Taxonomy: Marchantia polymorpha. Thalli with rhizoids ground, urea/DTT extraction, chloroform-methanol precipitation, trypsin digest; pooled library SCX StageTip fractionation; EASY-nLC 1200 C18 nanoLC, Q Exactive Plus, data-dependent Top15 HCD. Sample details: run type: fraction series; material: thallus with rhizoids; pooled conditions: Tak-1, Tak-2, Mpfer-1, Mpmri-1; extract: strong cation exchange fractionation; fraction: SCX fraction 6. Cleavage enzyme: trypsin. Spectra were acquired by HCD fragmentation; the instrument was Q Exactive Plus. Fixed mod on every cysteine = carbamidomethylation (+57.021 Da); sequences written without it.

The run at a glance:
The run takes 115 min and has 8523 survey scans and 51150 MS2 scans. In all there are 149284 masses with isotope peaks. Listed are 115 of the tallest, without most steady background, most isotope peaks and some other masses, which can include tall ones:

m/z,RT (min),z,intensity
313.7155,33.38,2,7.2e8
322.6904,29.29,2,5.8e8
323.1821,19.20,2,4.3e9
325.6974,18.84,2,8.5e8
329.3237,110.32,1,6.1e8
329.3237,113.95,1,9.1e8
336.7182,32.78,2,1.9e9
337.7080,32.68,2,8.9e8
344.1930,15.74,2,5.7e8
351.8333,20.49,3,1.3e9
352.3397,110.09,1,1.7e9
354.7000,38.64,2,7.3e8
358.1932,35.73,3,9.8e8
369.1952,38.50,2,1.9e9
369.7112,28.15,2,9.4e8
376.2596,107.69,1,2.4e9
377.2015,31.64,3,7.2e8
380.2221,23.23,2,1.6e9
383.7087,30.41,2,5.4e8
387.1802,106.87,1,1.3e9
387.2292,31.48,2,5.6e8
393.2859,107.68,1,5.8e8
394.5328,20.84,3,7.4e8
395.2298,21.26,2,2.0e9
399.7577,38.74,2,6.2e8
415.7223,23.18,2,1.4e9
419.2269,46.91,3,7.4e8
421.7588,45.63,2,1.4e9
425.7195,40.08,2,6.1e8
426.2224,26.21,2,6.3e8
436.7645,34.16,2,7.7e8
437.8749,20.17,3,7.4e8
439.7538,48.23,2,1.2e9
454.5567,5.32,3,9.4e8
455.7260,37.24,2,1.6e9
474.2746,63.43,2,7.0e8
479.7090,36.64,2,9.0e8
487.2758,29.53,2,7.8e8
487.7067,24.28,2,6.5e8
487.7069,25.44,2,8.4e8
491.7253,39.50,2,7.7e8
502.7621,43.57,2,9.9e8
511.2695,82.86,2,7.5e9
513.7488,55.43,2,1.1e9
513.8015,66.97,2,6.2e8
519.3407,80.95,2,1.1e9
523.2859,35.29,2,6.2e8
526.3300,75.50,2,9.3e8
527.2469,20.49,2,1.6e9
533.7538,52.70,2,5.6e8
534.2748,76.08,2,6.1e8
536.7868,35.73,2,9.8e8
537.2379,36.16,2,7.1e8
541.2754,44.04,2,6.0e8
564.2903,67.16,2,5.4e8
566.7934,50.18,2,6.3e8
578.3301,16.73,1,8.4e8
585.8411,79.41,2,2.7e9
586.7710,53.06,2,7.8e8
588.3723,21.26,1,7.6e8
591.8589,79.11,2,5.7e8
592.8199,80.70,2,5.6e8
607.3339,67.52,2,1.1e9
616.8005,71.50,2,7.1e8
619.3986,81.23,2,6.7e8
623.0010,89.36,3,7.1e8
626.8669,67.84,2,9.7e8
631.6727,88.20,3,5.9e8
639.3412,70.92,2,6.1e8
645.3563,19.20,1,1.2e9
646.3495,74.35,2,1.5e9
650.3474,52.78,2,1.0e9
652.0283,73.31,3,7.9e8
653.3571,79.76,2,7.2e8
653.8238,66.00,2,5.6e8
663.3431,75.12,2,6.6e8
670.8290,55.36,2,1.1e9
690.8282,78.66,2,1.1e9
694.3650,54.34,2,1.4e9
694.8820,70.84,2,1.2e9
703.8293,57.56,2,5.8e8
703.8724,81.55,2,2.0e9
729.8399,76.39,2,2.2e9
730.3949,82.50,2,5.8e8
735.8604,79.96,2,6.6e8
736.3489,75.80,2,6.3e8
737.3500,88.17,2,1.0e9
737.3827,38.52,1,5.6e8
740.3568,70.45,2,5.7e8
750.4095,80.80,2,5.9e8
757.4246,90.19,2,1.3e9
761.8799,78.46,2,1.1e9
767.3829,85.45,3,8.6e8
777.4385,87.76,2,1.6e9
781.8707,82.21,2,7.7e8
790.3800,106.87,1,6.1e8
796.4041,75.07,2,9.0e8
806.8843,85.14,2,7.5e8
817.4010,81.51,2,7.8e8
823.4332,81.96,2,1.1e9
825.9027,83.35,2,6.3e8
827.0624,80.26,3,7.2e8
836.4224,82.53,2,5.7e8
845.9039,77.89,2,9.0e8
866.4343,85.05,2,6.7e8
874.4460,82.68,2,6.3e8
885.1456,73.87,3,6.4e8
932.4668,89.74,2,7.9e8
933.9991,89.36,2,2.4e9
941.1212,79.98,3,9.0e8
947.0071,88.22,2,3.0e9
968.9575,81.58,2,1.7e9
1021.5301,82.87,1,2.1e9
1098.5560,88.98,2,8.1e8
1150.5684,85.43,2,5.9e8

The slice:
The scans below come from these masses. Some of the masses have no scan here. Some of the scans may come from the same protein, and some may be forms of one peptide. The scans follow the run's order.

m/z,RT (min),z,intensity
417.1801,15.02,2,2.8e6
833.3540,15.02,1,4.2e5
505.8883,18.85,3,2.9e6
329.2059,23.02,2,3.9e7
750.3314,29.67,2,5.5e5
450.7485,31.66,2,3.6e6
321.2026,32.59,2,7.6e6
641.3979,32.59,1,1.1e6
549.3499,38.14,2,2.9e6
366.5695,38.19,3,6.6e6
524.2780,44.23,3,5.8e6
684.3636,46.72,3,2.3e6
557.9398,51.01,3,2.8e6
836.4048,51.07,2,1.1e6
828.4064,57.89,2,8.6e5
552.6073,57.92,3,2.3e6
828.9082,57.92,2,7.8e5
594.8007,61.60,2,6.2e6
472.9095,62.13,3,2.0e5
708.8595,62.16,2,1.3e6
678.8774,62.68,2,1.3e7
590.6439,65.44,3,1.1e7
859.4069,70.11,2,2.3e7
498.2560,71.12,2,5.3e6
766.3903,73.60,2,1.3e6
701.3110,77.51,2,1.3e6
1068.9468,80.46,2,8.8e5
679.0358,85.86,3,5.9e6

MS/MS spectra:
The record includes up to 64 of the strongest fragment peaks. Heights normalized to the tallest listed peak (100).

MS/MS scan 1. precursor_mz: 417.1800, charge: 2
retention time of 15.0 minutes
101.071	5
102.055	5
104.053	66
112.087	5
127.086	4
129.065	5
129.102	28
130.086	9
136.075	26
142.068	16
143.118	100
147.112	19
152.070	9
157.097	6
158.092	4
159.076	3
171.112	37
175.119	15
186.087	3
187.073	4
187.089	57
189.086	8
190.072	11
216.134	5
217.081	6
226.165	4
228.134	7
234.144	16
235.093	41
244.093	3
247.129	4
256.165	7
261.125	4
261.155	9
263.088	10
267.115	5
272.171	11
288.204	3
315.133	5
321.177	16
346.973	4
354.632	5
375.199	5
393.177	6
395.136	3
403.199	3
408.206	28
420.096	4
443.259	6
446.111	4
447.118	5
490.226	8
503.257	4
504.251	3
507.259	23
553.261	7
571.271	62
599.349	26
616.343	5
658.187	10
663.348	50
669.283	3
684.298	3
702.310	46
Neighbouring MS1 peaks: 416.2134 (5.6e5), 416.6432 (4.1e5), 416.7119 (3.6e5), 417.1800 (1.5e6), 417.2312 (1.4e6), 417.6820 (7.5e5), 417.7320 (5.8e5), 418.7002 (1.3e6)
Candidate: MMYSSSK
Match probability: 0.99
Other possibilities: n/a
Protein: ADF-H domain-containing protein (AXG93_2520s1150, A0A176W3J9)
Ion assignments:
* 147.112 = y(1)
* 234.144 = y(2)
* 321.177 = y(3)
* 408.206 = y(4)
* 571.271 = y(5)
* 702.310 = y(6)
* 263.088 = b(2)
* 129.102 = y(1)-H2O
* 130.086 = y(1)-NH3
* 216.134 = y(2)-H2O
* 553.261 = y(5)-H2O
* 684.298 = y(6)-H2O
* 235.093 = a(2)
* 104.053 = immonium M
* 136.075 = immonium Y

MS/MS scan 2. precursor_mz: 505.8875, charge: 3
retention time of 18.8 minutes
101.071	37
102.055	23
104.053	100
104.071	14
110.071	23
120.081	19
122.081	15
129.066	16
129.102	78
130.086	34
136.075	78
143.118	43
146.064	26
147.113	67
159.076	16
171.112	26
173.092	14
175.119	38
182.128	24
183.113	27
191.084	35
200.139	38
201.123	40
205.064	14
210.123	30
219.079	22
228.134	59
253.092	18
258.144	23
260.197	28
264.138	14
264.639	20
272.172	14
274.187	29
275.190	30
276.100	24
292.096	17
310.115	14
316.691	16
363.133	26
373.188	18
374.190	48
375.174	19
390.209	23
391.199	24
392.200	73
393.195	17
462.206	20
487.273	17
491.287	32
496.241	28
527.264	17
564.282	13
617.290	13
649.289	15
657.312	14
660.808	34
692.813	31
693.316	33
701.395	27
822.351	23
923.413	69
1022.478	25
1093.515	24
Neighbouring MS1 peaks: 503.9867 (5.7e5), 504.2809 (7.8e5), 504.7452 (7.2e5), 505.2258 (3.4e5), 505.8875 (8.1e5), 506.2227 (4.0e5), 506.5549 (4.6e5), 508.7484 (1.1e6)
Candidate: MSGM[Oxidation]AVTEECKEK
Match probability: 0.99
Other possibilities: n/a
Protein: ADF-H domain-containing protein (AXG93_2520s1150, A0A176W3J9)
Ion assignments:
* 147.113 = y(1)
* 564.282 = y(4)
* 693.316 = y(5)
* 822.351 = y(6)
* 923.413 = y(7)
* 462.206 = y(7)²⁺
* 1022.478 = y(8)
* 1093.515 = y(9)
* 649.289 = y(11)²⁺
* 692.813 = y(12)²⁺
* 219.079 = b(2)
* 276.100 = b(3)
* 129.102 = y(1)-H2O
* 130.086 = y(1)-NH3
* 258.144 = y(2)-H2O
* 617.290 = y(11)-CH4SO²⁺
* 660.808 = y(12)-CH4SO²⁺
* 191.084 = a(2)
* 292.096 = int(SGM[Oxidation])
* 363.133 = int(SGM[Oxidation]A)
* 102.055 = immonium E
* 104.053 = immonium M

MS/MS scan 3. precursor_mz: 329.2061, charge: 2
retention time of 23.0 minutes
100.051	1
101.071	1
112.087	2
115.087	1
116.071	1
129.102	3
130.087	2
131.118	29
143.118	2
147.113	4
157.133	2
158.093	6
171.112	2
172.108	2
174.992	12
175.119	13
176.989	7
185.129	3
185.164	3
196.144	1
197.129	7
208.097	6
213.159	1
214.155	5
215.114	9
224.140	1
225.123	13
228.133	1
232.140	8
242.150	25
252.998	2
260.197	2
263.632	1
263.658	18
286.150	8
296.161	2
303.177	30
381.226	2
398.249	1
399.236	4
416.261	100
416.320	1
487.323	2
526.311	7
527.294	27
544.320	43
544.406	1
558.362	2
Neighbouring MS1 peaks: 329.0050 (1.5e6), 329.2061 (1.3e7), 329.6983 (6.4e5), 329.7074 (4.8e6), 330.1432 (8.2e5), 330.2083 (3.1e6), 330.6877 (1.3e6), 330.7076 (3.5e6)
Candidate: LAGIAGR
Match probability: 0.70
Other possibilities: GLALAGR [0.20]
Protein: DDE Tnp4 domain-containing protein (AXG93_4003s1180, A0A176W945), if the peptide is right
Ion assignments, taking the likeliest candidate:
* 175.119 = y(1)
* 232.140 = y(2)
* 303.177 = y(3)
* 416.261 = y(4)
* 544.320 = y(6)
* 185.129 = b(2)
* 242.150 = b(3)
* 158.093 = y(1)-NH3
* 215.114 = y(2)-NH3
* 286.150 = y(3)-NH3
* 398.249 = y(4)-H2O
* 399.236 = y(4)-NH3
* 527.294 = y(6)-NH3
* 224.140 = b(3)-H2O
* 157.133 = a(2)
* 214.155 = a(3)
* 143.118 = int(GI-CO)
* 171.112 = int(GI)
* 112.087 = immonium R-NH3

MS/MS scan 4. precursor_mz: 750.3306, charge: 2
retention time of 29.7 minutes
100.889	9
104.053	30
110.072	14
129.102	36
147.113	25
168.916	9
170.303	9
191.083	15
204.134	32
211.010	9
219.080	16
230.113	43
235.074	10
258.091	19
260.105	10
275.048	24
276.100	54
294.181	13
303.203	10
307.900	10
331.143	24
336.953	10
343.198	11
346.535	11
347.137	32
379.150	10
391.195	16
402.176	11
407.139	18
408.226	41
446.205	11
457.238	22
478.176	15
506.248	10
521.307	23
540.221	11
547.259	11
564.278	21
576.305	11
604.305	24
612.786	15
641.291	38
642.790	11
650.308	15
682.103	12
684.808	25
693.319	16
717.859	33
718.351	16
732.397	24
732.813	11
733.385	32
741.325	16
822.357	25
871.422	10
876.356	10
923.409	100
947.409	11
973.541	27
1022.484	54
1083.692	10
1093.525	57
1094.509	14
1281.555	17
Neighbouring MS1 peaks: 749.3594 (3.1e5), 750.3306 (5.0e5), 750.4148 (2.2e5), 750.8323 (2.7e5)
Against scan 2, the neutral mass is about 15.99 Da lighter. Recurring here: scan 2's b(3), y(1), y(4), y(5), y(6), y(7), y(8) and y(9). Shifted by that mass, divided by the ion's charge: that scan's y(11)²⁺ to 641.291, y(12)²⁺ to 684.808.
Candidate: MSGMAVTEECKEK
Match probability: 0.99
Other possibilities: n/a
Protein: ADF-H domain-containing protein (AXG93_2520s1150, A0A176W3J9)
Ion assignments:
* 147.113 = y(1)
* 564.278 = y(4)
* 693.319 = y(5)
* 822.357 = y(6)
* 923.409 = y(7)
* 1022.484 = y(8)
* 1093.525 = y(9)
* 547.259 = y(9)²⁺
* 612.786 = y(10)²⁺
* 641.291 = y(11)²⁺
* 684.808 = y(12)²⁺
* 219.080 = b(2)
* 276.100 = b(3)
* 407.139 = b(4)
* 478.176 = b(5)
* 129.102 = y(1)-H2O
* 258.091 = b(3)-H2O
* 191.083 = a(2)
* 741.325 = prec-H2O²⁺
* 260.105 = int(GMA)
* 347.137 = int(SGMA)
* 104.053 = immonium M

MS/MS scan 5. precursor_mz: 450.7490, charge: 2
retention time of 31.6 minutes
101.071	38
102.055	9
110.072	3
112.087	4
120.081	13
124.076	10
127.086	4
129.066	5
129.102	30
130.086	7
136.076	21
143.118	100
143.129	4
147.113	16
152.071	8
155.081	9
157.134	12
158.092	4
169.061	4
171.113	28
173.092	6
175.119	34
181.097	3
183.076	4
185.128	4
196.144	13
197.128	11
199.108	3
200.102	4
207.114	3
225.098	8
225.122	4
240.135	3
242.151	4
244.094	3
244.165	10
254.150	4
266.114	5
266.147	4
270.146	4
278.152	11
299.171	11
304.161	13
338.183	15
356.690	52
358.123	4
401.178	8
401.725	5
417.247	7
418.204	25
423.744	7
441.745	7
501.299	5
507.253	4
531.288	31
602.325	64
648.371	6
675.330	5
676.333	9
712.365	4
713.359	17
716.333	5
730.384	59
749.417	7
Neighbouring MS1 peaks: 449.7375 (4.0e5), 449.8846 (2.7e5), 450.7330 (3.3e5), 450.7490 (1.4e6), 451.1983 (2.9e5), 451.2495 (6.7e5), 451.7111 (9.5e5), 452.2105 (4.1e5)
Candidate: GIQALNER
Match probability: 0.99
Other possibilities: n/a
Protein: Conserved oligomeric Golgi complex subunit 7 (AXG93_1335s1450, A0A176W7F1)
Ion assignments:
* 175.119 = y(1)
* 304.161 = y(2)
* 418.204 = y(3)
* 531.288 = y(4)
* 266.147 = y(4)²⁺
* 602.325 = y(5)
* 730.384 = y(6)
* 171.113 = b(2)
* 299.171 = b(3)
* 158.092 = y(1)-NH3
* 401.178 = y(3)-NH3
* 713.359 = y(6)-NH3
* 356.690 = y(6)-H2O²⁺
* 143.118 = a(2)
* 441.745 = prec-H2O²⁺
* 157.134 = int(AL-CO)
* 185.128 = int(AL)
* 200.102 = int(QA)
* 242.151 = int(IQ)
* 244.094 = int(NE)
* 101.071 = immonium Q
* 102.055 = immonium E
* 112.087 = immonium R-NH3

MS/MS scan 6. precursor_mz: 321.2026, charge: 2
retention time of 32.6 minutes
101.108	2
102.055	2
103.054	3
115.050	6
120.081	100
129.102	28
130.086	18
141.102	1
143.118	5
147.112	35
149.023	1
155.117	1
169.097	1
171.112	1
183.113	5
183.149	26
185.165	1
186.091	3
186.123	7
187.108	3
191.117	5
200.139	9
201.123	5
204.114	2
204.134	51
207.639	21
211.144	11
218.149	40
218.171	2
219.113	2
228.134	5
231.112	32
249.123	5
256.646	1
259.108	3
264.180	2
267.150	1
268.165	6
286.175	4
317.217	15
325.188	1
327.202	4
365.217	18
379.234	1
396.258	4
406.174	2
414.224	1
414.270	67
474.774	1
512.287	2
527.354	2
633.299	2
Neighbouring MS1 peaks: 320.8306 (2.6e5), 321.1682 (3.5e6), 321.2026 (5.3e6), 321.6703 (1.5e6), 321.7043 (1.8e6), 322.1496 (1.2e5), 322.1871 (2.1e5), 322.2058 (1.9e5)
Candidate: GGLPIGK
Match probability: 0.98
Other possibilities: n/a
Protein: Conserved oligomeric Golgi complex subunit 7 (AXG93_1335s1450, A0A176W7F1)
Ion assignments:
* 147.112 = y(1)
* 204.134 = y(2)
* 317.217 = y(3)
* 414.270 = y(4)
* 207.639 = y(4)²⁺
* 527.354 = y(5)
* 264.180 = y(5)²⁺
* 115.050 = b(2)
* 228.134 = b(3)
* 325.188 = b(4)
* 129.102 = y(1)-H2O
* 130.086 = y(1)-NH3
* 186.123 = y(2)-H2O
* 187.108 = y(2)-NH3
* 396.258 = y(4)-H2O
* 200.139 = a(3)
* 143.118 = int(GL-CO)
* 171.112 = int(GL)
* 183.149 = int(LP-CO)
* 211.144 = int(LP)
* 268.165 = int(GLP)
* 101.108 = immonium K

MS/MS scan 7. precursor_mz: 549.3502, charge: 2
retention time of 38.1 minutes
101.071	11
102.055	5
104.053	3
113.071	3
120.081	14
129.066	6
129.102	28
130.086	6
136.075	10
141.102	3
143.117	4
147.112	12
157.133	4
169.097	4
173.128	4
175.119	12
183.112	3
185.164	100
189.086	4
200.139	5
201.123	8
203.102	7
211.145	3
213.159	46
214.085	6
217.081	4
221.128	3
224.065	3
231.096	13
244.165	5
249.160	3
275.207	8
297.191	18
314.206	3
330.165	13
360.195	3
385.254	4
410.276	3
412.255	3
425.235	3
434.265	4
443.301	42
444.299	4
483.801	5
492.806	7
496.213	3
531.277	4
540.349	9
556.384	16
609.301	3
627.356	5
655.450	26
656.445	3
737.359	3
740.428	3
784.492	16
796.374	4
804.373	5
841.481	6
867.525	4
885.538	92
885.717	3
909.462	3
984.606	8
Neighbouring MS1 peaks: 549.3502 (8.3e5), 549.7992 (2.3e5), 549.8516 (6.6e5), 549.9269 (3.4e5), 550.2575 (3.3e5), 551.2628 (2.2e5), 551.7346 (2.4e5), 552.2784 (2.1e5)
Candidate: IVTEVLPAKK
Match probability: 0.99
Other possibilities: n/a
Protein: peptide-methionine (S)-S-oxide reductase (AXG93_1913s1250, A0A176WK50)
Ion assignments:
* 147.112 = y(1)
* 275.207 = y(2)
* 443.301 = y(4)
* 556.384 = y(5)
* 655.450 = y(6)
* 784.492 = y(7)
* 885.538 = y(8)
* 984.606 = y(9)
* 492.806 = y(9)²⁺
* 213.159 = b(2)
* 314.206 = b(3)
* 129.102 = y(1)-H2O
* 130.086 = y(1)-NH3
* 867.525 = y(8)-H2O
* 434.265 = y(8)-H2O²⁺
* 483.801 = y(9)-H2O²⁺
* 425.235 = b(4)-H2O
* 185.164 = a(2)
* 540.349 = prec-H2O²⁺
* 141.102 = int(PA-CO)
* 169.097 = int(PA)
* 173.128 = int(VT-CO)
* 183.112 = int(VT-H2O)
* 200.139 = int(AK)
* 201.123 = int(VT)
* 203.102 = int(TE-CO)
* 211.145 = int(LP)
* 231.096 = int(TE)
* 297.191 = int(PAK)
* 330.165 = int(VTE)
* 410.276 = int(LPAK)
* 102.055 = immonium E
Likely interfering peptide: SGHVDIQPAQEAPAPK (3+), giving y(2) 244.165, y(4) 412.255, b(5) 496.213, b(6) 609.301, b(7) 737.359

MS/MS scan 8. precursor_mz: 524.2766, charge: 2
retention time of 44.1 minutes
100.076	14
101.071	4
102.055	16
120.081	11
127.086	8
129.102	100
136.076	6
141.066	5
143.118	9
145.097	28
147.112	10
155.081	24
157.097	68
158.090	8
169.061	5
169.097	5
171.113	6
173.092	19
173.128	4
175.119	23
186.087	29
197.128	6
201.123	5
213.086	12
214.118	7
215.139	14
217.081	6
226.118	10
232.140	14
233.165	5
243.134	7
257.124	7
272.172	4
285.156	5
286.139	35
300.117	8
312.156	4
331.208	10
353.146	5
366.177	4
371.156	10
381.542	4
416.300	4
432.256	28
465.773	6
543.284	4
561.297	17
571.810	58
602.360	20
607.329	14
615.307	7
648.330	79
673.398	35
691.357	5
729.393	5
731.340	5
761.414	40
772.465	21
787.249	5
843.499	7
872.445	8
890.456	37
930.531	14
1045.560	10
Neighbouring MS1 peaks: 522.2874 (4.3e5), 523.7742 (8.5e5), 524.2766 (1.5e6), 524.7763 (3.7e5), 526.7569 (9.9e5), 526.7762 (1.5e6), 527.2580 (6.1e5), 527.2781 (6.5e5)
Candidate: GVELSETVGR selected as M+1
Match probability: 0.99
Other possibilities: n/a
Protein: Conserved oligomeric Golgi complex subunit 7 (AXG93_1335s1450, A0A176W7F1)
Ion assignments:
* 175.119 = y(1)
* 232.140 = y(2)
* 331.208 = y(3)
* 432.256 = y(4)
* 561.297 = y(5)
* 648.330 = y(6)
* 761.414 = y(7)
* 890.456 = y(8)
* 157.097 = b(2)
* 286.139 = b(3)
* 158.090 = y(1)-NH3
* 543.284 = y(5)-H2O
* 129.102 = a(2)
* 173.128 = int(LS-CO)
* 201.123 = int(LS)
* 215.139 = int(EL-CO)
* 217.081 = int(SE)
* 243.134 = int(EL)
* 102.055 = immonium E

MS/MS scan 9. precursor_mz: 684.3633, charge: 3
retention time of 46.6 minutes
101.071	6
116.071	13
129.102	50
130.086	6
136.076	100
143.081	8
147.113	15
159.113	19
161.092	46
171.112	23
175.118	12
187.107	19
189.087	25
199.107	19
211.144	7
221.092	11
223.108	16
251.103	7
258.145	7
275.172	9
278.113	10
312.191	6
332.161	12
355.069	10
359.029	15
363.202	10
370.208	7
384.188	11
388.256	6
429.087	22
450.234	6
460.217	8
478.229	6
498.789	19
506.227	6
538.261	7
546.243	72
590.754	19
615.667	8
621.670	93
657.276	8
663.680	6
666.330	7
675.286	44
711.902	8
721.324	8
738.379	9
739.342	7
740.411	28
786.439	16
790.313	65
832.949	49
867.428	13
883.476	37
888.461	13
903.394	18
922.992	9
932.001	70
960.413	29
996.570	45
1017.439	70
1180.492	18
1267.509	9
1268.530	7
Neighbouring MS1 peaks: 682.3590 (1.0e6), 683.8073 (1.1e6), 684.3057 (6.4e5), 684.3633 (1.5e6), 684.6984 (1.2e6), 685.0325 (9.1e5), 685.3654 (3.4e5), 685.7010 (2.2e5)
Candidate: TSPTGQGGPGSKPLTPAELQK
Match probability: 0.99
Other possibilities: n/a
Protein: Cation-transporting ATPase (AXG93_1200s1680, A0A176WM28)
Ion assignments:
* 147.113 = y(1)
* 275.172 = y(2)
* 388.256 = y(3)
* 786.439 = y(7)
* 996.570 = y(9)
* 498.789 = y(9)²⁺
* 711.902 = y(14)²⁺
* 740.411 = y(15)²⁺
* 832.949 = y(17)²⁺
* 883.476 = y(18)²⁺
* 932.001 = y(19)²⁺
* 621.670 = y(19)³⁺
* 189.087 = b(2)
* 129.102 = y(1)-H2O
* 130.086 = y(1)-NH3
* 922.992 = y(19)-H2O²⁺
* 161.092 = a(2)
* 258.145 = a(3)
* 312.191 = int(PLT)
* 370.208 = int(PGSK)
* 384.188 = int(PTGQ)
* 101.071 = immonium Q
Likely interfering peptide: VSYGGLDEPNCR (2+), giving y(1) 175.118, b(2) 187.107, y(4) 546.243, y(5) 675.286, y(6) 790.313, y(7) 903.394, y(8) 960.413, y(9) 1017.439

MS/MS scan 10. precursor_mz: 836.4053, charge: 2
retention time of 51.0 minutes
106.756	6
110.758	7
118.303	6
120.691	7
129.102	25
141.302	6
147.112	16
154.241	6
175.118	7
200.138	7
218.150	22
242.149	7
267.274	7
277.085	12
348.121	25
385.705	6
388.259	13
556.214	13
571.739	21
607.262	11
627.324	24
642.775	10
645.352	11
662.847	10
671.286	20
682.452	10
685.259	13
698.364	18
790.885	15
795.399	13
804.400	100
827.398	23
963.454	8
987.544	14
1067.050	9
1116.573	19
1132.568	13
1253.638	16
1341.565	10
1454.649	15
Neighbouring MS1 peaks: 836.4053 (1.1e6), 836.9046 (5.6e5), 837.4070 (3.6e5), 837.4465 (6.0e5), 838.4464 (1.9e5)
Candidate: M[Oxidation]EAAHETLQDAAGLAK
Match probability: 0.99
Other possibilities: n/a
Protein: Conserved oligomeric Golgi complex subunit 7 (AXG93_1335s1450, A0A176W7F1)
Ion assignments:
* 147.112 = y(1)
* 218.150 = y(2)
* 388.259 = y(4)
* 645.352 = y(7)
* 987.544 = y(10)
* 1116.573 = y(11)
* 1253.638 = y(12)
* 627.324 = y(12)²⁺
* 662.847 = y(13)²⁺
* 698.364 = y(14)²⁺
* 277.085 = b(2)
* 348.121 = b(3)
* 556.214 = b(5)
* 685.259 = b(6)
* 571.739 = b(10)²⁺
* 607.262 = b(11)²⁺
* 642.775 = b(12)²⁺
* 1341.565 = b(13)
* 671.286 = b(13)²⁺
* 1454.649 = b(14)
* 129.102 = y(1)-H2O
* 200.138 = y(2)-H2O
* 963.454 = b(9)-CH4SO
* 804.400 = prec-CH4SO²⁺
* 827.398 = prec-H2O²⁺
* 242.149 = int(LQ)

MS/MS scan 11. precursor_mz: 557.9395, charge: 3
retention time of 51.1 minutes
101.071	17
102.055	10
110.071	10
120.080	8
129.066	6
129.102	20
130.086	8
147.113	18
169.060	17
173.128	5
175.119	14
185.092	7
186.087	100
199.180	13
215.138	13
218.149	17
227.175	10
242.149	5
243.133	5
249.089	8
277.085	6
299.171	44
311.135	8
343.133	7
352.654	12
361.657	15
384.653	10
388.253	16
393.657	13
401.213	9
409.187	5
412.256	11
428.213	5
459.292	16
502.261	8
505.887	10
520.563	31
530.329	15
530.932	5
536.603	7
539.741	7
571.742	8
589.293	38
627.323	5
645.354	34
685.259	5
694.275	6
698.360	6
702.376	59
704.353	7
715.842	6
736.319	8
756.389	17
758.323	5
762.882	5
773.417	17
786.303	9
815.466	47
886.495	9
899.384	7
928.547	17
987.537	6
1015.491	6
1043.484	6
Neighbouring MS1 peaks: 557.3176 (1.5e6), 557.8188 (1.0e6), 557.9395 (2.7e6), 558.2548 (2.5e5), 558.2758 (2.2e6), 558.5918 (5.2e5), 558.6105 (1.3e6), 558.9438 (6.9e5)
Same neutral mass as scan 10, in a different charge state and at about the same time. Shared peaks include that scan's b(10)²⁺, y(1), y(2), y(4), y(7), y(10), y(12)²⁺ and y(14)²⁺.
Candidate: M[Oxidation]EAAHETLQDAAGLAK
Match probability: 0.99
Other possibilities: n/a
Protein: Conserved oligomeric Golgi complex subunit 7 (AXG93_1335s1450, A0A176W7F1)
Ion assignments:
* 147.113 = y(1)
* 218.149 = y(2)
* 388.253 = y(4)
* 459.292 = y(5)
* 530.329 = y(6)
* 645.354 = y(7)
* 773.417 = y(8)
* 886.495 = y(9)
* 987.537 = y(10)
* 627.323 = y(12)²⁺
* 698.360 = y(14)²⁺
* 762.882 = y(15)²⁺
* 277.085 = b(2)
* 685.259 = b(6)
* 343.133 = b(6)²⁺
* 786.303 = b(7)
* 393.657 = b(7)²⁺
* 899.384 = b(8)
* 571.742 = b(10)²⁺
* 129.102 = y(1)-H2O
* 130.086 = y(1)-NH3
* 756.389 = y(8)-NH3
* 384.653 = b(7)-H2O²⁺
* 249.089 = a(2)
* 536.603 = prec-CH4SO³⁺
* 242.149 = int(AGL)
* 428.213 = int(LQDA)
* 101.071 = immonium Q
* 102.055 = immonium E
* 110.071 = immonium H
Likely interfering peptide: GQIIISTPER (2+), giving y(1) 175.119, b(2) 186.087, b(3) 299.171, y(3) 401.213, b(4) 412.256, y(4) 502.261, y(5) 589.293, y(6) 702.376, y(8) 928.547

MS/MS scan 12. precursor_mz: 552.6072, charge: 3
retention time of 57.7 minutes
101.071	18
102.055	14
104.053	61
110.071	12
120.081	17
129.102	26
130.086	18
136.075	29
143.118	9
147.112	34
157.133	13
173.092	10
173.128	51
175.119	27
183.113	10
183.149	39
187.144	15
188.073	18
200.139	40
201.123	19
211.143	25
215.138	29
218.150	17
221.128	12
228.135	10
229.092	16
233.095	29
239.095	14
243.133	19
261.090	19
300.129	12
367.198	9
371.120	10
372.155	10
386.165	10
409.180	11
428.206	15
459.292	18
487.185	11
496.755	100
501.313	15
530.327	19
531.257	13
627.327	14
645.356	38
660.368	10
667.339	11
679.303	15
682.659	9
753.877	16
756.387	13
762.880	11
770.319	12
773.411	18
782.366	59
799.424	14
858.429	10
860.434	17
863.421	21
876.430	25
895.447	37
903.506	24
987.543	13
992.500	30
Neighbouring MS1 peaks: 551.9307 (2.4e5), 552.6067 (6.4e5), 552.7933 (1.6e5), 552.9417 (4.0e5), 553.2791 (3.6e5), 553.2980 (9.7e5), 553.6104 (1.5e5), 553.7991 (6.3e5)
Against scan 10, this peptide measures about 16.00 Da lighter. Recurring here: that scan's y(1), y(2), y(7), y(10) and y(12)²⁺. Moved by the same mass: scan 10's b(2) to 261.090.
Candidate: MEAAHETLQDAAGLAK
Match probability: 0.99
Other possibilities: n/a
Protein: Conserved oligomeric Golgi complex subunit 7 (AXG93_1335s1450, A0A176W7F1)
Ion assignments:
* 147.112 = y(1)
* 218.150 = y(2)
* 459.292 = y(5)
* 530.327 = y(6)
* 645.356 = y(7)
* 773.411 = y(8)
* 987.543 = y(10)
* 627.327 = y(12)²⁺
* 762.880 = y(15)²⁺
* 261.090 = b(2)
* 770.319 = b(7)
* 129.102 = y(1)-H2O
* 130.086 = y(1)-NH3
* 200.139 = y(2)-H2O
* 201.123 = y(2)-NH3
* 756.387 = y(8)-NH3
* 753.877 = y(15)-H2O²⁺
* 233.095 = a(2)
* 386.165 = int(QDAA)
* 409.180 = int(EAAH)
* 101.071 = immonium Q
* 102.055 = immonium E
* 104.053 = immonium M
* 110.071 = immonium H
Likely interfering peptide: IPIDETYVR (2+), giving y(1) 175.119, b(2) 211.143, y(5) 667.339, y(6) 782.366, y(7) 895.447, y(8) 992.500

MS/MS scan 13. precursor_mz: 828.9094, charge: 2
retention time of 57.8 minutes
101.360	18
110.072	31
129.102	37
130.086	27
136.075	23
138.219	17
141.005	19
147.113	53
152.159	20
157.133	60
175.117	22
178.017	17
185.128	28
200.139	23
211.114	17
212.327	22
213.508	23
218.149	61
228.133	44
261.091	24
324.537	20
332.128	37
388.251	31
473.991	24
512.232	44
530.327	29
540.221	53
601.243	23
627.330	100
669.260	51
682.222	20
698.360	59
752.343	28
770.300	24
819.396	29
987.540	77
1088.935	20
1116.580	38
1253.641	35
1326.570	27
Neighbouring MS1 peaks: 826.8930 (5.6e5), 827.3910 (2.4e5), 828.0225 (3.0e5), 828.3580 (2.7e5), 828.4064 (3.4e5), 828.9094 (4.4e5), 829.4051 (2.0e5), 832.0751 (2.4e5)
Candidate: MEAAHETLQDAAGLAK selected as M+1
Match probability: 0.99
Other possibilities: n/a
Protein: Conserved oligomeric Golgi complex subunit 7 (AXG93_1335s1450, A0A176W7F1)
Ion assignments:
* 147.113 = y(1)
* 218.149 = y(2)
* 388.251 = y(4)
* 530.327 = y(6)
* 987.540 = y(10)
* 1116.580 = y(11)
* 1253.641 = y(12)
* 627.330 = y(12)²⁺
* 698.360 = y(14)²⁺
* 261.091 = b(2)
* 332.128 = b(3)
* 540.221 = b(5)
* 669.260 = b(6)
* 770.300 = b(7)
* 129.102 = y(1)-H2O
* 130.086 = y(1)-NH3
* 200.139 = y(2)-H2O
* 819.396 = prec-H2O²⁺
* 157.133 = int(LA-CO)
* 185.128 = int(LA)
* 110.072 = immonium H

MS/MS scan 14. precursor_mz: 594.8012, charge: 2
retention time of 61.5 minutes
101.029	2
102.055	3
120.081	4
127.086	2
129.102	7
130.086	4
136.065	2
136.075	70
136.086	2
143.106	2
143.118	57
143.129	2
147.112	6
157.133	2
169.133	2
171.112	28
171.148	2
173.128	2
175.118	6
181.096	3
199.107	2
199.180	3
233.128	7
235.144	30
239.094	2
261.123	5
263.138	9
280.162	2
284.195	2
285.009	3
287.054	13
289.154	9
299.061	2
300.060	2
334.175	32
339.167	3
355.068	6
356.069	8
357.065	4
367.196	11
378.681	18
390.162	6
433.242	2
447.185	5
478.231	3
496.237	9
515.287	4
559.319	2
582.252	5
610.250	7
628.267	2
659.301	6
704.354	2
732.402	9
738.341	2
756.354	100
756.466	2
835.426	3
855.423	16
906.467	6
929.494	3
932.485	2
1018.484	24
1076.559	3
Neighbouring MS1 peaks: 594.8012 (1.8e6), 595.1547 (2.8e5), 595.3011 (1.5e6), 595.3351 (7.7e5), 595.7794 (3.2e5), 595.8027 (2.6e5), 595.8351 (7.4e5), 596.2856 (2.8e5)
Candidate: AVYVPYEGYK
Match probability: 0.99
Other possibilities: n/a
Protein: Conserved oligomeric Golgi complex subunit 7 (AXG93_1335s1450, A0A176W7F1)
Ion assignments:
* 147.112 = y(1)
* 367.196 = y(3)
* 496.237 = y(4)
* 659.301 = y(5)
* 756.354 = y(6)
* 378.681 = y(6)²⁺
* 855.423 = y(7)
* 1018.484 = y(8)
* 171.112 = b(2)
* 334.175 = b(3)
* 433.242 = b(4)
* 129.102 = y(1)-H2O
* 130.086 = y(1)-NH3
* 478.231 = y(4)-H2O
* 738.341 = y(6)-H2O
* 143.118 = a(2)
* 233.128 = int(PY-CO)
* 235.144 = int(VY-CO)
* 261.123 = int(PY)
* 263.138 = int(VY)
* 390.162 = int(PYE)
* 447.185 = int(PYEG)
* 610.250 = int(PYEGY)
* 102.055 = immonium E
* 136.075 = immonium Y

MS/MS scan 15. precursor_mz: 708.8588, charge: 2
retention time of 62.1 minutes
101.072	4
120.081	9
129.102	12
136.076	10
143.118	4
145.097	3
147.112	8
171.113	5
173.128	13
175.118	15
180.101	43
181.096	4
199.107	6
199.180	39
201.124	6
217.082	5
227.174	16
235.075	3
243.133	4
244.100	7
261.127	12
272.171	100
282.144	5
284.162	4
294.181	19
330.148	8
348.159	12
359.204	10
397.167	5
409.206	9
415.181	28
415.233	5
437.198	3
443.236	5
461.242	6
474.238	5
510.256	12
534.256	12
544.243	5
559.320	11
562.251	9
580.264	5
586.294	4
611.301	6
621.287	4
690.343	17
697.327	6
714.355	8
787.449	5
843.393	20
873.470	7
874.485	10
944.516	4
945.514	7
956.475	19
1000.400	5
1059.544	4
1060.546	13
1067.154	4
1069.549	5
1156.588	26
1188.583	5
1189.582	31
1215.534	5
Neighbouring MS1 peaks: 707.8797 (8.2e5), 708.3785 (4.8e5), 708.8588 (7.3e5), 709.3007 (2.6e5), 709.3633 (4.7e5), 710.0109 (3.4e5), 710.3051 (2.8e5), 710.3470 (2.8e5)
Candidate: LM[Oxidation]SLLEQAQDPR
Match probability: 0.99
Other possibilities: n/a
Protein: Conserved oligomeric Golgi complex subunit 7 (AXG93_1335s1450, A0A176W7F1)
Ion assignments:
* 175.118 = y(1)
* 272.171 = y(2)
* 586.294 = y(5)
* 714.355 = y(6)
* 843.393 = y(7)
* 956.475 = y(8)
* 1069.549 = y(9)
* 1156.588 = y(10)
* 261.127 = b(2)
* 348.159 = b(3)
* 461.242 = b(4)
* 697.327 = y(6)-NH3
* 284.162 = b(3)-CH4SO
* 330.148 = b(3)-H2O
* 443.236 = b(4)-H2O
* 101.072 = immonium Q
Likely interfering peptide: LIEDASNITVSPR (2+), giving b(2) 227.174, y(3) 359.204, y(5) 559.320, y(9) 944.516, y(10) 1059.544, y(11) 1188.583

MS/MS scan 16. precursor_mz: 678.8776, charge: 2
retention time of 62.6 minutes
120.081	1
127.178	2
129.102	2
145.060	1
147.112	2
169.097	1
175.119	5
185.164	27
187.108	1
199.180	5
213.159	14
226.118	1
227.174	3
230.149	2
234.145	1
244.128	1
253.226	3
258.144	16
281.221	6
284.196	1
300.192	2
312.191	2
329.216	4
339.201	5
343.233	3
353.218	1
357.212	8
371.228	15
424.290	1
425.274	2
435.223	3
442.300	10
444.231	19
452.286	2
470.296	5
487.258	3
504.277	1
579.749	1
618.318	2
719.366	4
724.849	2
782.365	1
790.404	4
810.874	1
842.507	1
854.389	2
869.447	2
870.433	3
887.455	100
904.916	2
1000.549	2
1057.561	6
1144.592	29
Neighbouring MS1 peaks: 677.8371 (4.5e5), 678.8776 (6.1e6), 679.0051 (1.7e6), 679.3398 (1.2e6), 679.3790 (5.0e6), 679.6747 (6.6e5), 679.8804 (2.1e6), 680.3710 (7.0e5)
Candidate: LVSGLPATNSIER
Match probability: 0.99
Other possibilities: n/a
Protein: Uncharacterized protein (MARPO_0030s0080, A0A2R6X8C9)
Ion assignments:
* 175.119 = y(1)
* 504.277 = y(4)
* 618.318 = y(5)
* 719.366 = y(6)
* 790.404 = y(7)
* 887.455 = y(8)
* 444.231 = y(8)²⁺
* 1000.549 = y(9)
* 1057.561 = y(10)
* 1144.592 = y(11)
* 213.159 = b(2)
* 300.192 = b(3)
* 357.212 = b(4)
* 470.296 = b(5)
* 869.447 = y(8)-H2O
* 870.433 = y(8)-NH3
* 435.223 = y(8)-H2O²⁺
* 339.201 = b(4)-H2O
* 452.286 = b(5)-H2O
* 185.164 = a(2)
* 329.216 = a(4)
* 442.300 = a(5)
* 145.060 = int(SG)
* 169.097 = int(PA)
* 187.108 = int(VS)
* 226.118 = int(VSG-H2O)
* 244.128 = int(VSG)
* 258.144 = int(SGL)

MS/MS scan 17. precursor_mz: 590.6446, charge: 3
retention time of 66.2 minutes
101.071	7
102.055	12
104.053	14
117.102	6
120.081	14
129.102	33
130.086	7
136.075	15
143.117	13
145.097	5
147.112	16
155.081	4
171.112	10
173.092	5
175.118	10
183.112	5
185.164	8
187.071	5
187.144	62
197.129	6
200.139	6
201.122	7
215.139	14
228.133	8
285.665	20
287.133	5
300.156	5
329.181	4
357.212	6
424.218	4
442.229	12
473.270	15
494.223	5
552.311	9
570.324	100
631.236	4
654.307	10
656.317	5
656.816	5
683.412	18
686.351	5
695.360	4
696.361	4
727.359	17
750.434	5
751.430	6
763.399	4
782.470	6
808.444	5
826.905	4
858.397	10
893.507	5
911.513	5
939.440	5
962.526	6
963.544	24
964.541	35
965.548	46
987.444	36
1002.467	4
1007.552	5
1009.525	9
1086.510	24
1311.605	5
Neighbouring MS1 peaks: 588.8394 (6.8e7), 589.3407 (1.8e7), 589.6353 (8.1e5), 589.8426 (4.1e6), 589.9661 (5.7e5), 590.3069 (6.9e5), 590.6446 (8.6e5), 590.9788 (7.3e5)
Candidate: unknown

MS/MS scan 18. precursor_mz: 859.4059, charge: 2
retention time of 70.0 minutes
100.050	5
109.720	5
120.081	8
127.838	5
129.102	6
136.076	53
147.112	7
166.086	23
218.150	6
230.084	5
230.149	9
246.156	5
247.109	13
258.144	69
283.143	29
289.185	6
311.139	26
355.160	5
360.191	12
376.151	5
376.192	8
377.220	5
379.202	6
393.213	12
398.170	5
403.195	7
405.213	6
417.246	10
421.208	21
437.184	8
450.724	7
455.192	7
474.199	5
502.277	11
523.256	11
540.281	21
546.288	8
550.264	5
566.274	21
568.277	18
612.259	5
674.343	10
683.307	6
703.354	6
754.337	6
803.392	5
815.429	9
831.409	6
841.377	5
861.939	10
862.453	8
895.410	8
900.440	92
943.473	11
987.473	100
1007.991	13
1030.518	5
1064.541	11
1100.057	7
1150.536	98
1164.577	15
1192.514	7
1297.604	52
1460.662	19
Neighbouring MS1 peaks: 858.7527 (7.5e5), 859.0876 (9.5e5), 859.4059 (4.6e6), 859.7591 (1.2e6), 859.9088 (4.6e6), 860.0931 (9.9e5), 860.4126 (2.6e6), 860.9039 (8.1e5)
Candidate: SGIYFYSPEQEQAAK
Match probability: 0.99
Other possibilities: n/a
Protein: peptide-methionine (S)-S-oxide reductase (AXG93_1913s1250, A0A176WK50)
Ion assignments:
* 147.112 = y(1)
* 218.150 = y(2)
* 289.185 = y(3)
* 417.246 = y(4)
* 546.288 = y(5)
* 674.343 = y(6)
* 803.392 = y(7)
* 900.440 = y(8)
* 450.724 = y(8)²⁺
* 987.473 = y(9)
* 1150.536 = y(10)
* 1297.604 = y(11)
* 1460.662 = y(12)
* 258.144 = b(3)
* 421.208 = b(4)
* 568.277 = b(5)
* 129.102 = y(1)-H2O
* 403.195 = b(4)-H2O
* 550.264 = b(5)-H2O
* 230.149 = a(3)
* 393.213 = a(4)
* 540.281 = a(5)
* 283.143 = int(YF-CO)
* 311.139 = int(YF)
* 355.160 = int(PEQ)
* 398.170 = int(FYS)
* 474.199 = int(YFY)
* 612.259 = int(PEQEQ)
* 120.081 = immonium F
* 136.076 = immonium Y

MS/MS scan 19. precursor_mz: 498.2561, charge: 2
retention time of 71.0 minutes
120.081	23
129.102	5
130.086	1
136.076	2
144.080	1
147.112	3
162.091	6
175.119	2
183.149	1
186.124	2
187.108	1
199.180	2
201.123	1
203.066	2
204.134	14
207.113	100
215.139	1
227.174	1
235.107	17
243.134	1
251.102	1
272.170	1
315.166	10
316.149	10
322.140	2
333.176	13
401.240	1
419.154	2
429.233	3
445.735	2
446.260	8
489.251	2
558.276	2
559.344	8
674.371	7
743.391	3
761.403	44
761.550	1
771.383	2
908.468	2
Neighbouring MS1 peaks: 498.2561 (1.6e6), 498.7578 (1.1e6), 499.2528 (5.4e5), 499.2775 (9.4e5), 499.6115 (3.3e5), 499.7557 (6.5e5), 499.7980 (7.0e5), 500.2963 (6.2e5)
Candidate: SFSDLIEGK
Match probability: 0.99
Other possibilities: n/a
Protein: DNA-directed RNA polymerase subunit beta' (rpoC1, P06273)
Ion assignments:
* 147.112 = y(1)
* 204.134 = y(2)
* 333.176 = y(3)
* 446.260 = y(4)
* 559.344 = y(5)
* 674.371 = y(6)
* 761.403 = y(7)
* 908.468 = y(8)
* 235.107 = b(2)
* 322.140 = b(3)
* 129.102 = y(1)-H2O
* 130.086 = y(1)-NH3
* 186.124 = y(2)-H2O
* 187.108 = y(2)-NH3
* 315.166 = y(3)-H2O
* 316.149 = y(3)-NH3
* 429.233 = y(4)-NH3
* 743.391 = y(7)-H2O
* 445.735 = y(8)-H2O²⁺
* 419.154 = b(4)-H2O
* 207.113 = a(2)
* 489.251 = prec-H2O²⁺
* 199.180 = int(LI-CO)
* 203.066 = int(SD)
* 215.139 = int(IE-CO)
* 227.174 = int(LI)
* 243.134 = int(IE)
* 120.081 = immonium F

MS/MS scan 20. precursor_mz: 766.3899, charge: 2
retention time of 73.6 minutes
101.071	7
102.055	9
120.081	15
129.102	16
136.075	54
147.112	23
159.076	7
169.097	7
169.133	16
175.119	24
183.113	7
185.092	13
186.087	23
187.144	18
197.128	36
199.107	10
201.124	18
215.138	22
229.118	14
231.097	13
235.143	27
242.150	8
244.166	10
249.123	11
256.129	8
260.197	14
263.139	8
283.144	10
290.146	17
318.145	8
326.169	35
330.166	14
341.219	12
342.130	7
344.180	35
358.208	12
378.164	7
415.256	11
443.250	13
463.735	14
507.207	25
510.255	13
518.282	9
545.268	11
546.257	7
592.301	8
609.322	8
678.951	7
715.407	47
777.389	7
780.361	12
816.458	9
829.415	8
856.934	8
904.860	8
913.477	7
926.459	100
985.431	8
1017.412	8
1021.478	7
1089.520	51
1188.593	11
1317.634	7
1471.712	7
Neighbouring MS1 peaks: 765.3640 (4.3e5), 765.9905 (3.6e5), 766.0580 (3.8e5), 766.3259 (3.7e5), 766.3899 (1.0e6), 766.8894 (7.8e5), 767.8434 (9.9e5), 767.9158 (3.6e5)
Candidate: LTEVYPGYVEAYK
Match probability: 0.99
Other possibilities: n/a
Protein: Cation-transporting ATPase (AXG93_1200s1680, A0A176WM28)
Ion assignments:
* 147.112 = y(1)
* 510.255 = y(4)
* 609.322 = y(5)
* 829.415 = y(7)
* 926.459 = y(8)
* 463.735 = y(8)²⁺
* 1089.520 = y(9)
* 545.268 = y(9)²⁺
* 1188.593 = y(10)
* 1317.634 = y(11)
* 215.138 = b(2)
* 344.180 = b(3)
* 443.250 = b(4)
* 129.102 = y(1)-H2O
* 592.301 = y(5)-NH3
* 197.128 = b(2)-H2O
* 326.169 = b(3)-H2O
* 187.144 = a(2)
* 415.256 = a(4)
* 201.124 = int(EV-CO)
* 229.118 = int(EV)
* 231.097 = int(TE)
* 235.143 = int(VY-CO)
* 263.139 = int(VY)
* 318.145 = int(YPG)
* 330.166 = int(TEV)
* 546.257 = int(PGYVE)
* 102.055 = immonium E
* 136.075 = immonium Y

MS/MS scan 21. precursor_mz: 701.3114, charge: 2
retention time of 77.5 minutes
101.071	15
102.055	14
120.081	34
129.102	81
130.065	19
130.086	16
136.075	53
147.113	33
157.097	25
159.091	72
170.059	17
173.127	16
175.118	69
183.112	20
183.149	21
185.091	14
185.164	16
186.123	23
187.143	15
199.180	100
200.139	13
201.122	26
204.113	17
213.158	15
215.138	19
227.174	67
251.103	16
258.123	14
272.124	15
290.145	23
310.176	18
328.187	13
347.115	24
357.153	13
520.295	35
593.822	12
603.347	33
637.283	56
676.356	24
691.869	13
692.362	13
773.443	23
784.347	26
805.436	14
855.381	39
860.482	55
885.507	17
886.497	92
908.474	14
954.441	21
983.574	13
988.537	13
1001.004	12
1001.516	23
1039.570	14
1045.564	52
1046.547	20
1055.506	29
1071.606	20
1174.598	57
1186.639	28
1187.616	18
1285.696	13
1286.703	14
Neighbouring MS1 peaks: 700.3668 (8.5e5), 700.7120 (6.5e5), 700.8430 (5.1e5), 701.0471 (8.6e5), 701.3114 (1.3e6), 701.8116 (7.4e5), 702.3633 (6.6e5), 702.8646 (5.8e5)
Candidate: WCTVAFPDDYK
Match probability: 0.99
Other possibilities: n/a
Protein: Conserved oligomeric Golgi complex subunit 7 (AXG93_1335s1450, A0A176W7F1)
Ion assignments:
* 147.113 = y(1)
* 310.176 = y(2)
* 637.283 = y(5)
* 784.347 = y(6)
* 855.381 = y(7)
* 954.441 = y(8)
* 1055.506 = y(9)
* 347.115 = b(2)
* 129.102 = y(1)-H2O
* 130.086 = y(1)-NH3
* 120.081 = immonium F
* 136.075 = immonium Y
* 159.091 = immonium W

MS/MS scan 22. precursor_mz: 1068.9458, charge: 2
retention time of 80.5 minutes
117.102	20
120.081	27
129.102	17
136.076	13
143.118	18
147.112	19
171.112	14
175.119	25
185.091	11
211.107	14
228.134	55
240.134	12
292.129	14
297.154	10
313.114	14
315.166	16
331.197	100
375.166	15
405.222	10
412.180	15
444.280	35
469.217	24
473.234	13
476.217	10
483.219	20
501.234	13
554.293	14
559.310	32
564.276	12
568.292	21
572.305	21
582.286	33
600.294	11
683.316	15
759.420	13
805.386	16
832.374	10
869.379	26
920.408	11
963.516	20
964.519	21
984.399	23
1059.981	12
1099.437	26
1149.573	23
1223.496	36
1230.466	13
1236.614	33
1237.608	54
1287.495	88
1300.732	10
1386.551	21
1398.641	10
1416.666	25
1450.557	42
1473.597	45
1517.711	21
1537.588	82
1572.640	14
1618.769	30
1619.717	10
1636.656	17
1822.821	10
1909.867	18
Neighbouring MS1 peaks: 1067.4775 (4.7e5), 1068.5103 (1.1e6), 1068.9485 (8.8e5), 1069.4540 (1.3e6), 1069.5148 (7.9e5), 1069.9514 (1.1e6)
Candidate: GIGDGTVSYGMDDGEDVFM[Oxidation]R
Match probability: 0.99
Other possibilities: n/a
Protein: UBC core domain-containing protein (MARPO_0077s0013, A0A2R6WLF9)
Ion assignments:
* 175.119 = y(1)
* 469.217 = y(3)
* 568.292 = y(4)
* 683.316 = y(5)
* 869.379 = y(7)
* 984.399 = y(8)
* 1099.437 = y(9)
* 1230.466 = y(10)
* 1287.495 = y(11)
* 1450.557 = y(12)
* 1537.588 = y(13)
* 1636.656 = y(14)
* 171.112 = b(2)
* 228.134 = b(3)
* 501.234 = b(6)
* 600.294 = b(7)
* 405.222 = y(3)-CH4SO
* 805.386 = y(7)-CH4SO
* 920.408 = y(8)-CH4SO
* 1223.496 = y(11)-CH4SO
* 1386.551 = y(12)-CH4SO
* 1473.597 = y(13)-CH4SO
* 483.219 = b(6)-H2O
* 582.286 = b(7)-H2O
* 832.374 = b(9)-H2O
* 143.118 = a(2)
* 473.234 = a(6)
* 572.305 = a(7)
* 120.081 = immonium F
* 136.076 = immonium Y

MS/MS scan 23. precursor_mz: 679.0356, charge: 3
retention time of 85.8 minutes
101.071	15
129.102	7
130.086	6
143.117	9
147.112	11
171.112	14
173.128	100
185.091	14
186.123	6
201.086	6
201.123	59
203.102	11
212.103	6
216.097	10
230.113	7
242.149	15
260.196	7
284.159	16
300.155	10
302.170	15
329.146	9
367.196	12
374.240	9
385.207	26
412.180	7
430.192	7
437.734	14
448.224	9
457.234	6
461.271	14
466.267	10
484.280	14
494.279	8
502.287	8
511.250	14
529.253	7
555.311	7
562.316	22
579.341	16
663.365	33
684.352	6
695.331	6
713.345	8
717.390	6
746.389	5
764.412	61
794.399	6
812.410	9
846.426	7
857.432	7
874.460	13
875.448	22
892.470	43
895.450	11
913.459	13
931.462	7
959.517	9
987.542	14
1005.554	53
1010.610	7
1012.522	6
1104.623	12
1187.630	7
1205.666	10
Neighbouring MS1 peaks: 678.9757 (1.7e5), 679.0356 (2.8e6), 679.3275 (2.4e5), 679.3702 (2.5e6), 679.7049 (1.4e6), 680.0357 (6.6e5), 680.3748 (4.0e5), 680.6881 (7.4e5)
Candidate: SLTTVAEQTVLQTTTSNLK
Match probability: 0.99
Other possibilities: n/a
Protein: Uncharacterized protein (MARPO_0030s0080, A0A2R6X8C9)
Ion assignments:
* 147.112 = y(1)
* 260.196 = y(2)
* 374.240 = y(3)
* 461.271 = y(4)
* 562.316 = y(5)
* 663.365 = y(6)
* 764.412 = y(7)
* 892.470 = y(8)
* 1005.554 = y(9)
* 1104.623 = y(10)
* 1205.666 = y(11)
* 201.123 = b(2)
* 302.170 = b(3)
* 502.287 = b(5)
* 931.462 = b(9)
* 129.102 = y(1)-H2O
* 130.086 = y(1)-NH3
* 874.460 = y(8)-H2O
* 875.448 = y(8)-NH3
* 437.734 = y(8)-H2O²⁺
* 987.542 = y(9)-H2O
* 494.279 = y(9)-H2O²⁺
* 284.159 = b(3)-H2O
* 385.207 = b(4)-H2O
* 484.280 = b(5)-H2O
* 555.311 = b(6)-H2O
* 684.352 = b(7)-H2O
* 812.410 = b(8)-H2O
* 913.459 = b(9)-H2O
* 1012.522 = b(10)-H2O
* 173.128 = a(2)
* 143.117 = int(VA-CO)
* 171.112 = int(VA)
* 185.091 = int(TT-H2O)
* 201.086 = int(AE)
* 203.102 = int(TT)
* 212.103 = int(QT-H2O)
* 230.113 = int(QT)
* 242.149 = int(LQ)
* 300.155 = int(VAE)
* 329.146 = int(AEQ)
* 430.192 = int(AEQT)
* 101.071 = immonium Q

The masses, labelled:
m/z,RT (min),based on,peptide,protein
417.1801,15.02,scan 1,MMYSSSK,ADF-H domain-containing protein (A0A176W3J9)
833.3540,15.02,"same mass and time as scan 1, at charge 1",MMYSSSK,ADF-H domain-containing protein (A0A176W3J9)
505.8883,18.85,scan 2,MSGM[Oxidation]AVTEECKEK,ADF-H domain-containing protein (A0A176W3J9)
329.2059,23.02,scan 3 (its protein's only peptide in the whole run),LAGIAGR (uncertain),"DDE Tnp4 domain-containing protein (A0A176W945), if the peptide is right (rests on one peptide)"
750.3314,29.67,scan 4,MSGMAVTEECKEK,ADF-H domain-containing protein (A0A176W3J9)
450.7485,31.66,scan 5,GIQALNER,Conserved oligomeric Golgi complex subunit 7 (A0A176W7F1)
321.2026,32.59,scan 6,GGLPIGK,Conserved oligomeric Golgi complex subunit 7 (A0A176W7F1)
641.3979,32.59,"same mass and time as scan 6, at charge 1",GGLPIGK,Conserved oligomeric Golgi complex subunit 7 (A0A176W7F1)
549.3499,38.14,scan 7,IVTEVLPAKK,peptide-methionine (S)-S-oxide reductase (A0A176WK50)
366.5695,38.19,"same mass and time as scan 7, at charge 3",IVTEVLPAKK,peptide-methionine (S)-S-oxide reductase (A0A176WK50)
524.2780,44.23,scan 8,GVELSETVGR selected as M+1,Conserved oligomeric Golgi complex subunit 7 (A0A176W7F1)
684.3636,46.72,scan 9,TSPTGQGGPGSKPLTPAELQK,Cation-transporting ATPase (A0A176WM28)
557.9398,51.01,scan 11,M[Oxidation]EAAHETLQDAAGLAK,Conserved oligomeric Golgi complex subunit 7 (A0A176W7F1)
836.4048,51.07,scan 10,M[Oxidation]EAAHETLQDAAGLAK,Conserved oligomeric Golgi complex subunit 7 (A0A176W7F1)
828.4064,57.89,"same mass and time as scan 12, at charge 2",MEAAHETLQDAAGLAK,Conserved oligomeric Golgi complex subunit 7 (A0A176W7F1)
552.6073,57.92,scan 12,MEAAHETLQDAAGLAK,Conserved oligomeric Golgi complex subunit 7 (A0A176W7F1)
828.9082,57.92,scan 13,MEAAHETLQDAAGLAK selected as M+1,Conserved oligomeric Golgi complex subunit 7 (A0A176W7F1)
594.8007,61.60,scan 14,AVYVPYEGYK,Conserved oligomeric Golgi complex subunit 7 (A0A176W7F1)
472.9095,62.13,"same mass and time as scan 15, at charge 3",LM[Oxidation]SLLEQAQDPR,Conserved oligomeric Golgi complex subunit 7 (A0A176W7F1)
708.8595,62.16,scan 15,LM[Oxidation]SLLEQAQDPR,Conserved oligomeric Golgi complex subunit 7 (A0A176W7F1)
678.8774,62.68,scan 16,LVSGLPATNSIER,Uncharacterized protein (A0A2R6X8C9)
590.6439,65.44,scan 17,not assigned,-
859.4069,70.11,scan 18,SGIYFYSPEQEQAAK,peptide-methionine (S)-S-oxide reductase (A0A176WK50)
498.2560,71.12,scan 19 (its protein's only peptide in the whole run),SFSDLIEGK,rpoC1 (rests on one peptide)
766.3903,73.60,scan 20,LTEVYPGYVEAYK,Cation-transporting ATPase (A0A176WM28)
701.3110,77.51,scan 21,WCTVAFPDDYK,Conserved oligomeric Golgi complex subunit 7 (A0A176W7F1)
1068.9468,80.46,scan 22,GIGDGTVSYGMDDGEDVFM[Oxidation]R,UBC core domain-containing protein (A0A2R6WLF9)
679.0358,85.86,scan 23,SLTTVAEQTVLQTTTSNLK,Uncharacterized protein (A0A2R6X8C9)

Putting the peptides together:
- Scans 1, 2 and 4: 2 peptides of ADF-H domain-containing protein (AXG93_2520s1150, A0A176W3J9). These scans cover residues 5-17 and 101-107 of its 242 residues.
- Scans 5, 6, 8, 10, 11, 12, 13, 14, 15 and 21: 7 peptides of Conserved oligomeric Golgi complex subunit 7 (AXG93_1335s1450, A0A176W7F1). These scans cover residues 117-132, 243-249, 290-300, 388-397, 429-438, 622-633 and 764-771 of its 840 residues.
- Scans 7 and 18: 2 peptides of peptide-methionine (S)-S-oxide reductase (AXG93_1913s1250, A0A176WK50). These scans cover residues 202-216 and 230-239 of its 275 residues.
- Scans 9 and 20: 2 peptides of Cation-transporting ATPase (AXG93_1200s1680, A0A176WM28). These scans cover residues 636-648 and 937-957 of its 1247 residues.
- Scans 16 and 23: 2 peptides of Uncharacterized protein (MARPO_0030s0080, A0A2R6X8C9). These scans cover residues 114-126 and 201-219 of its 224 residues.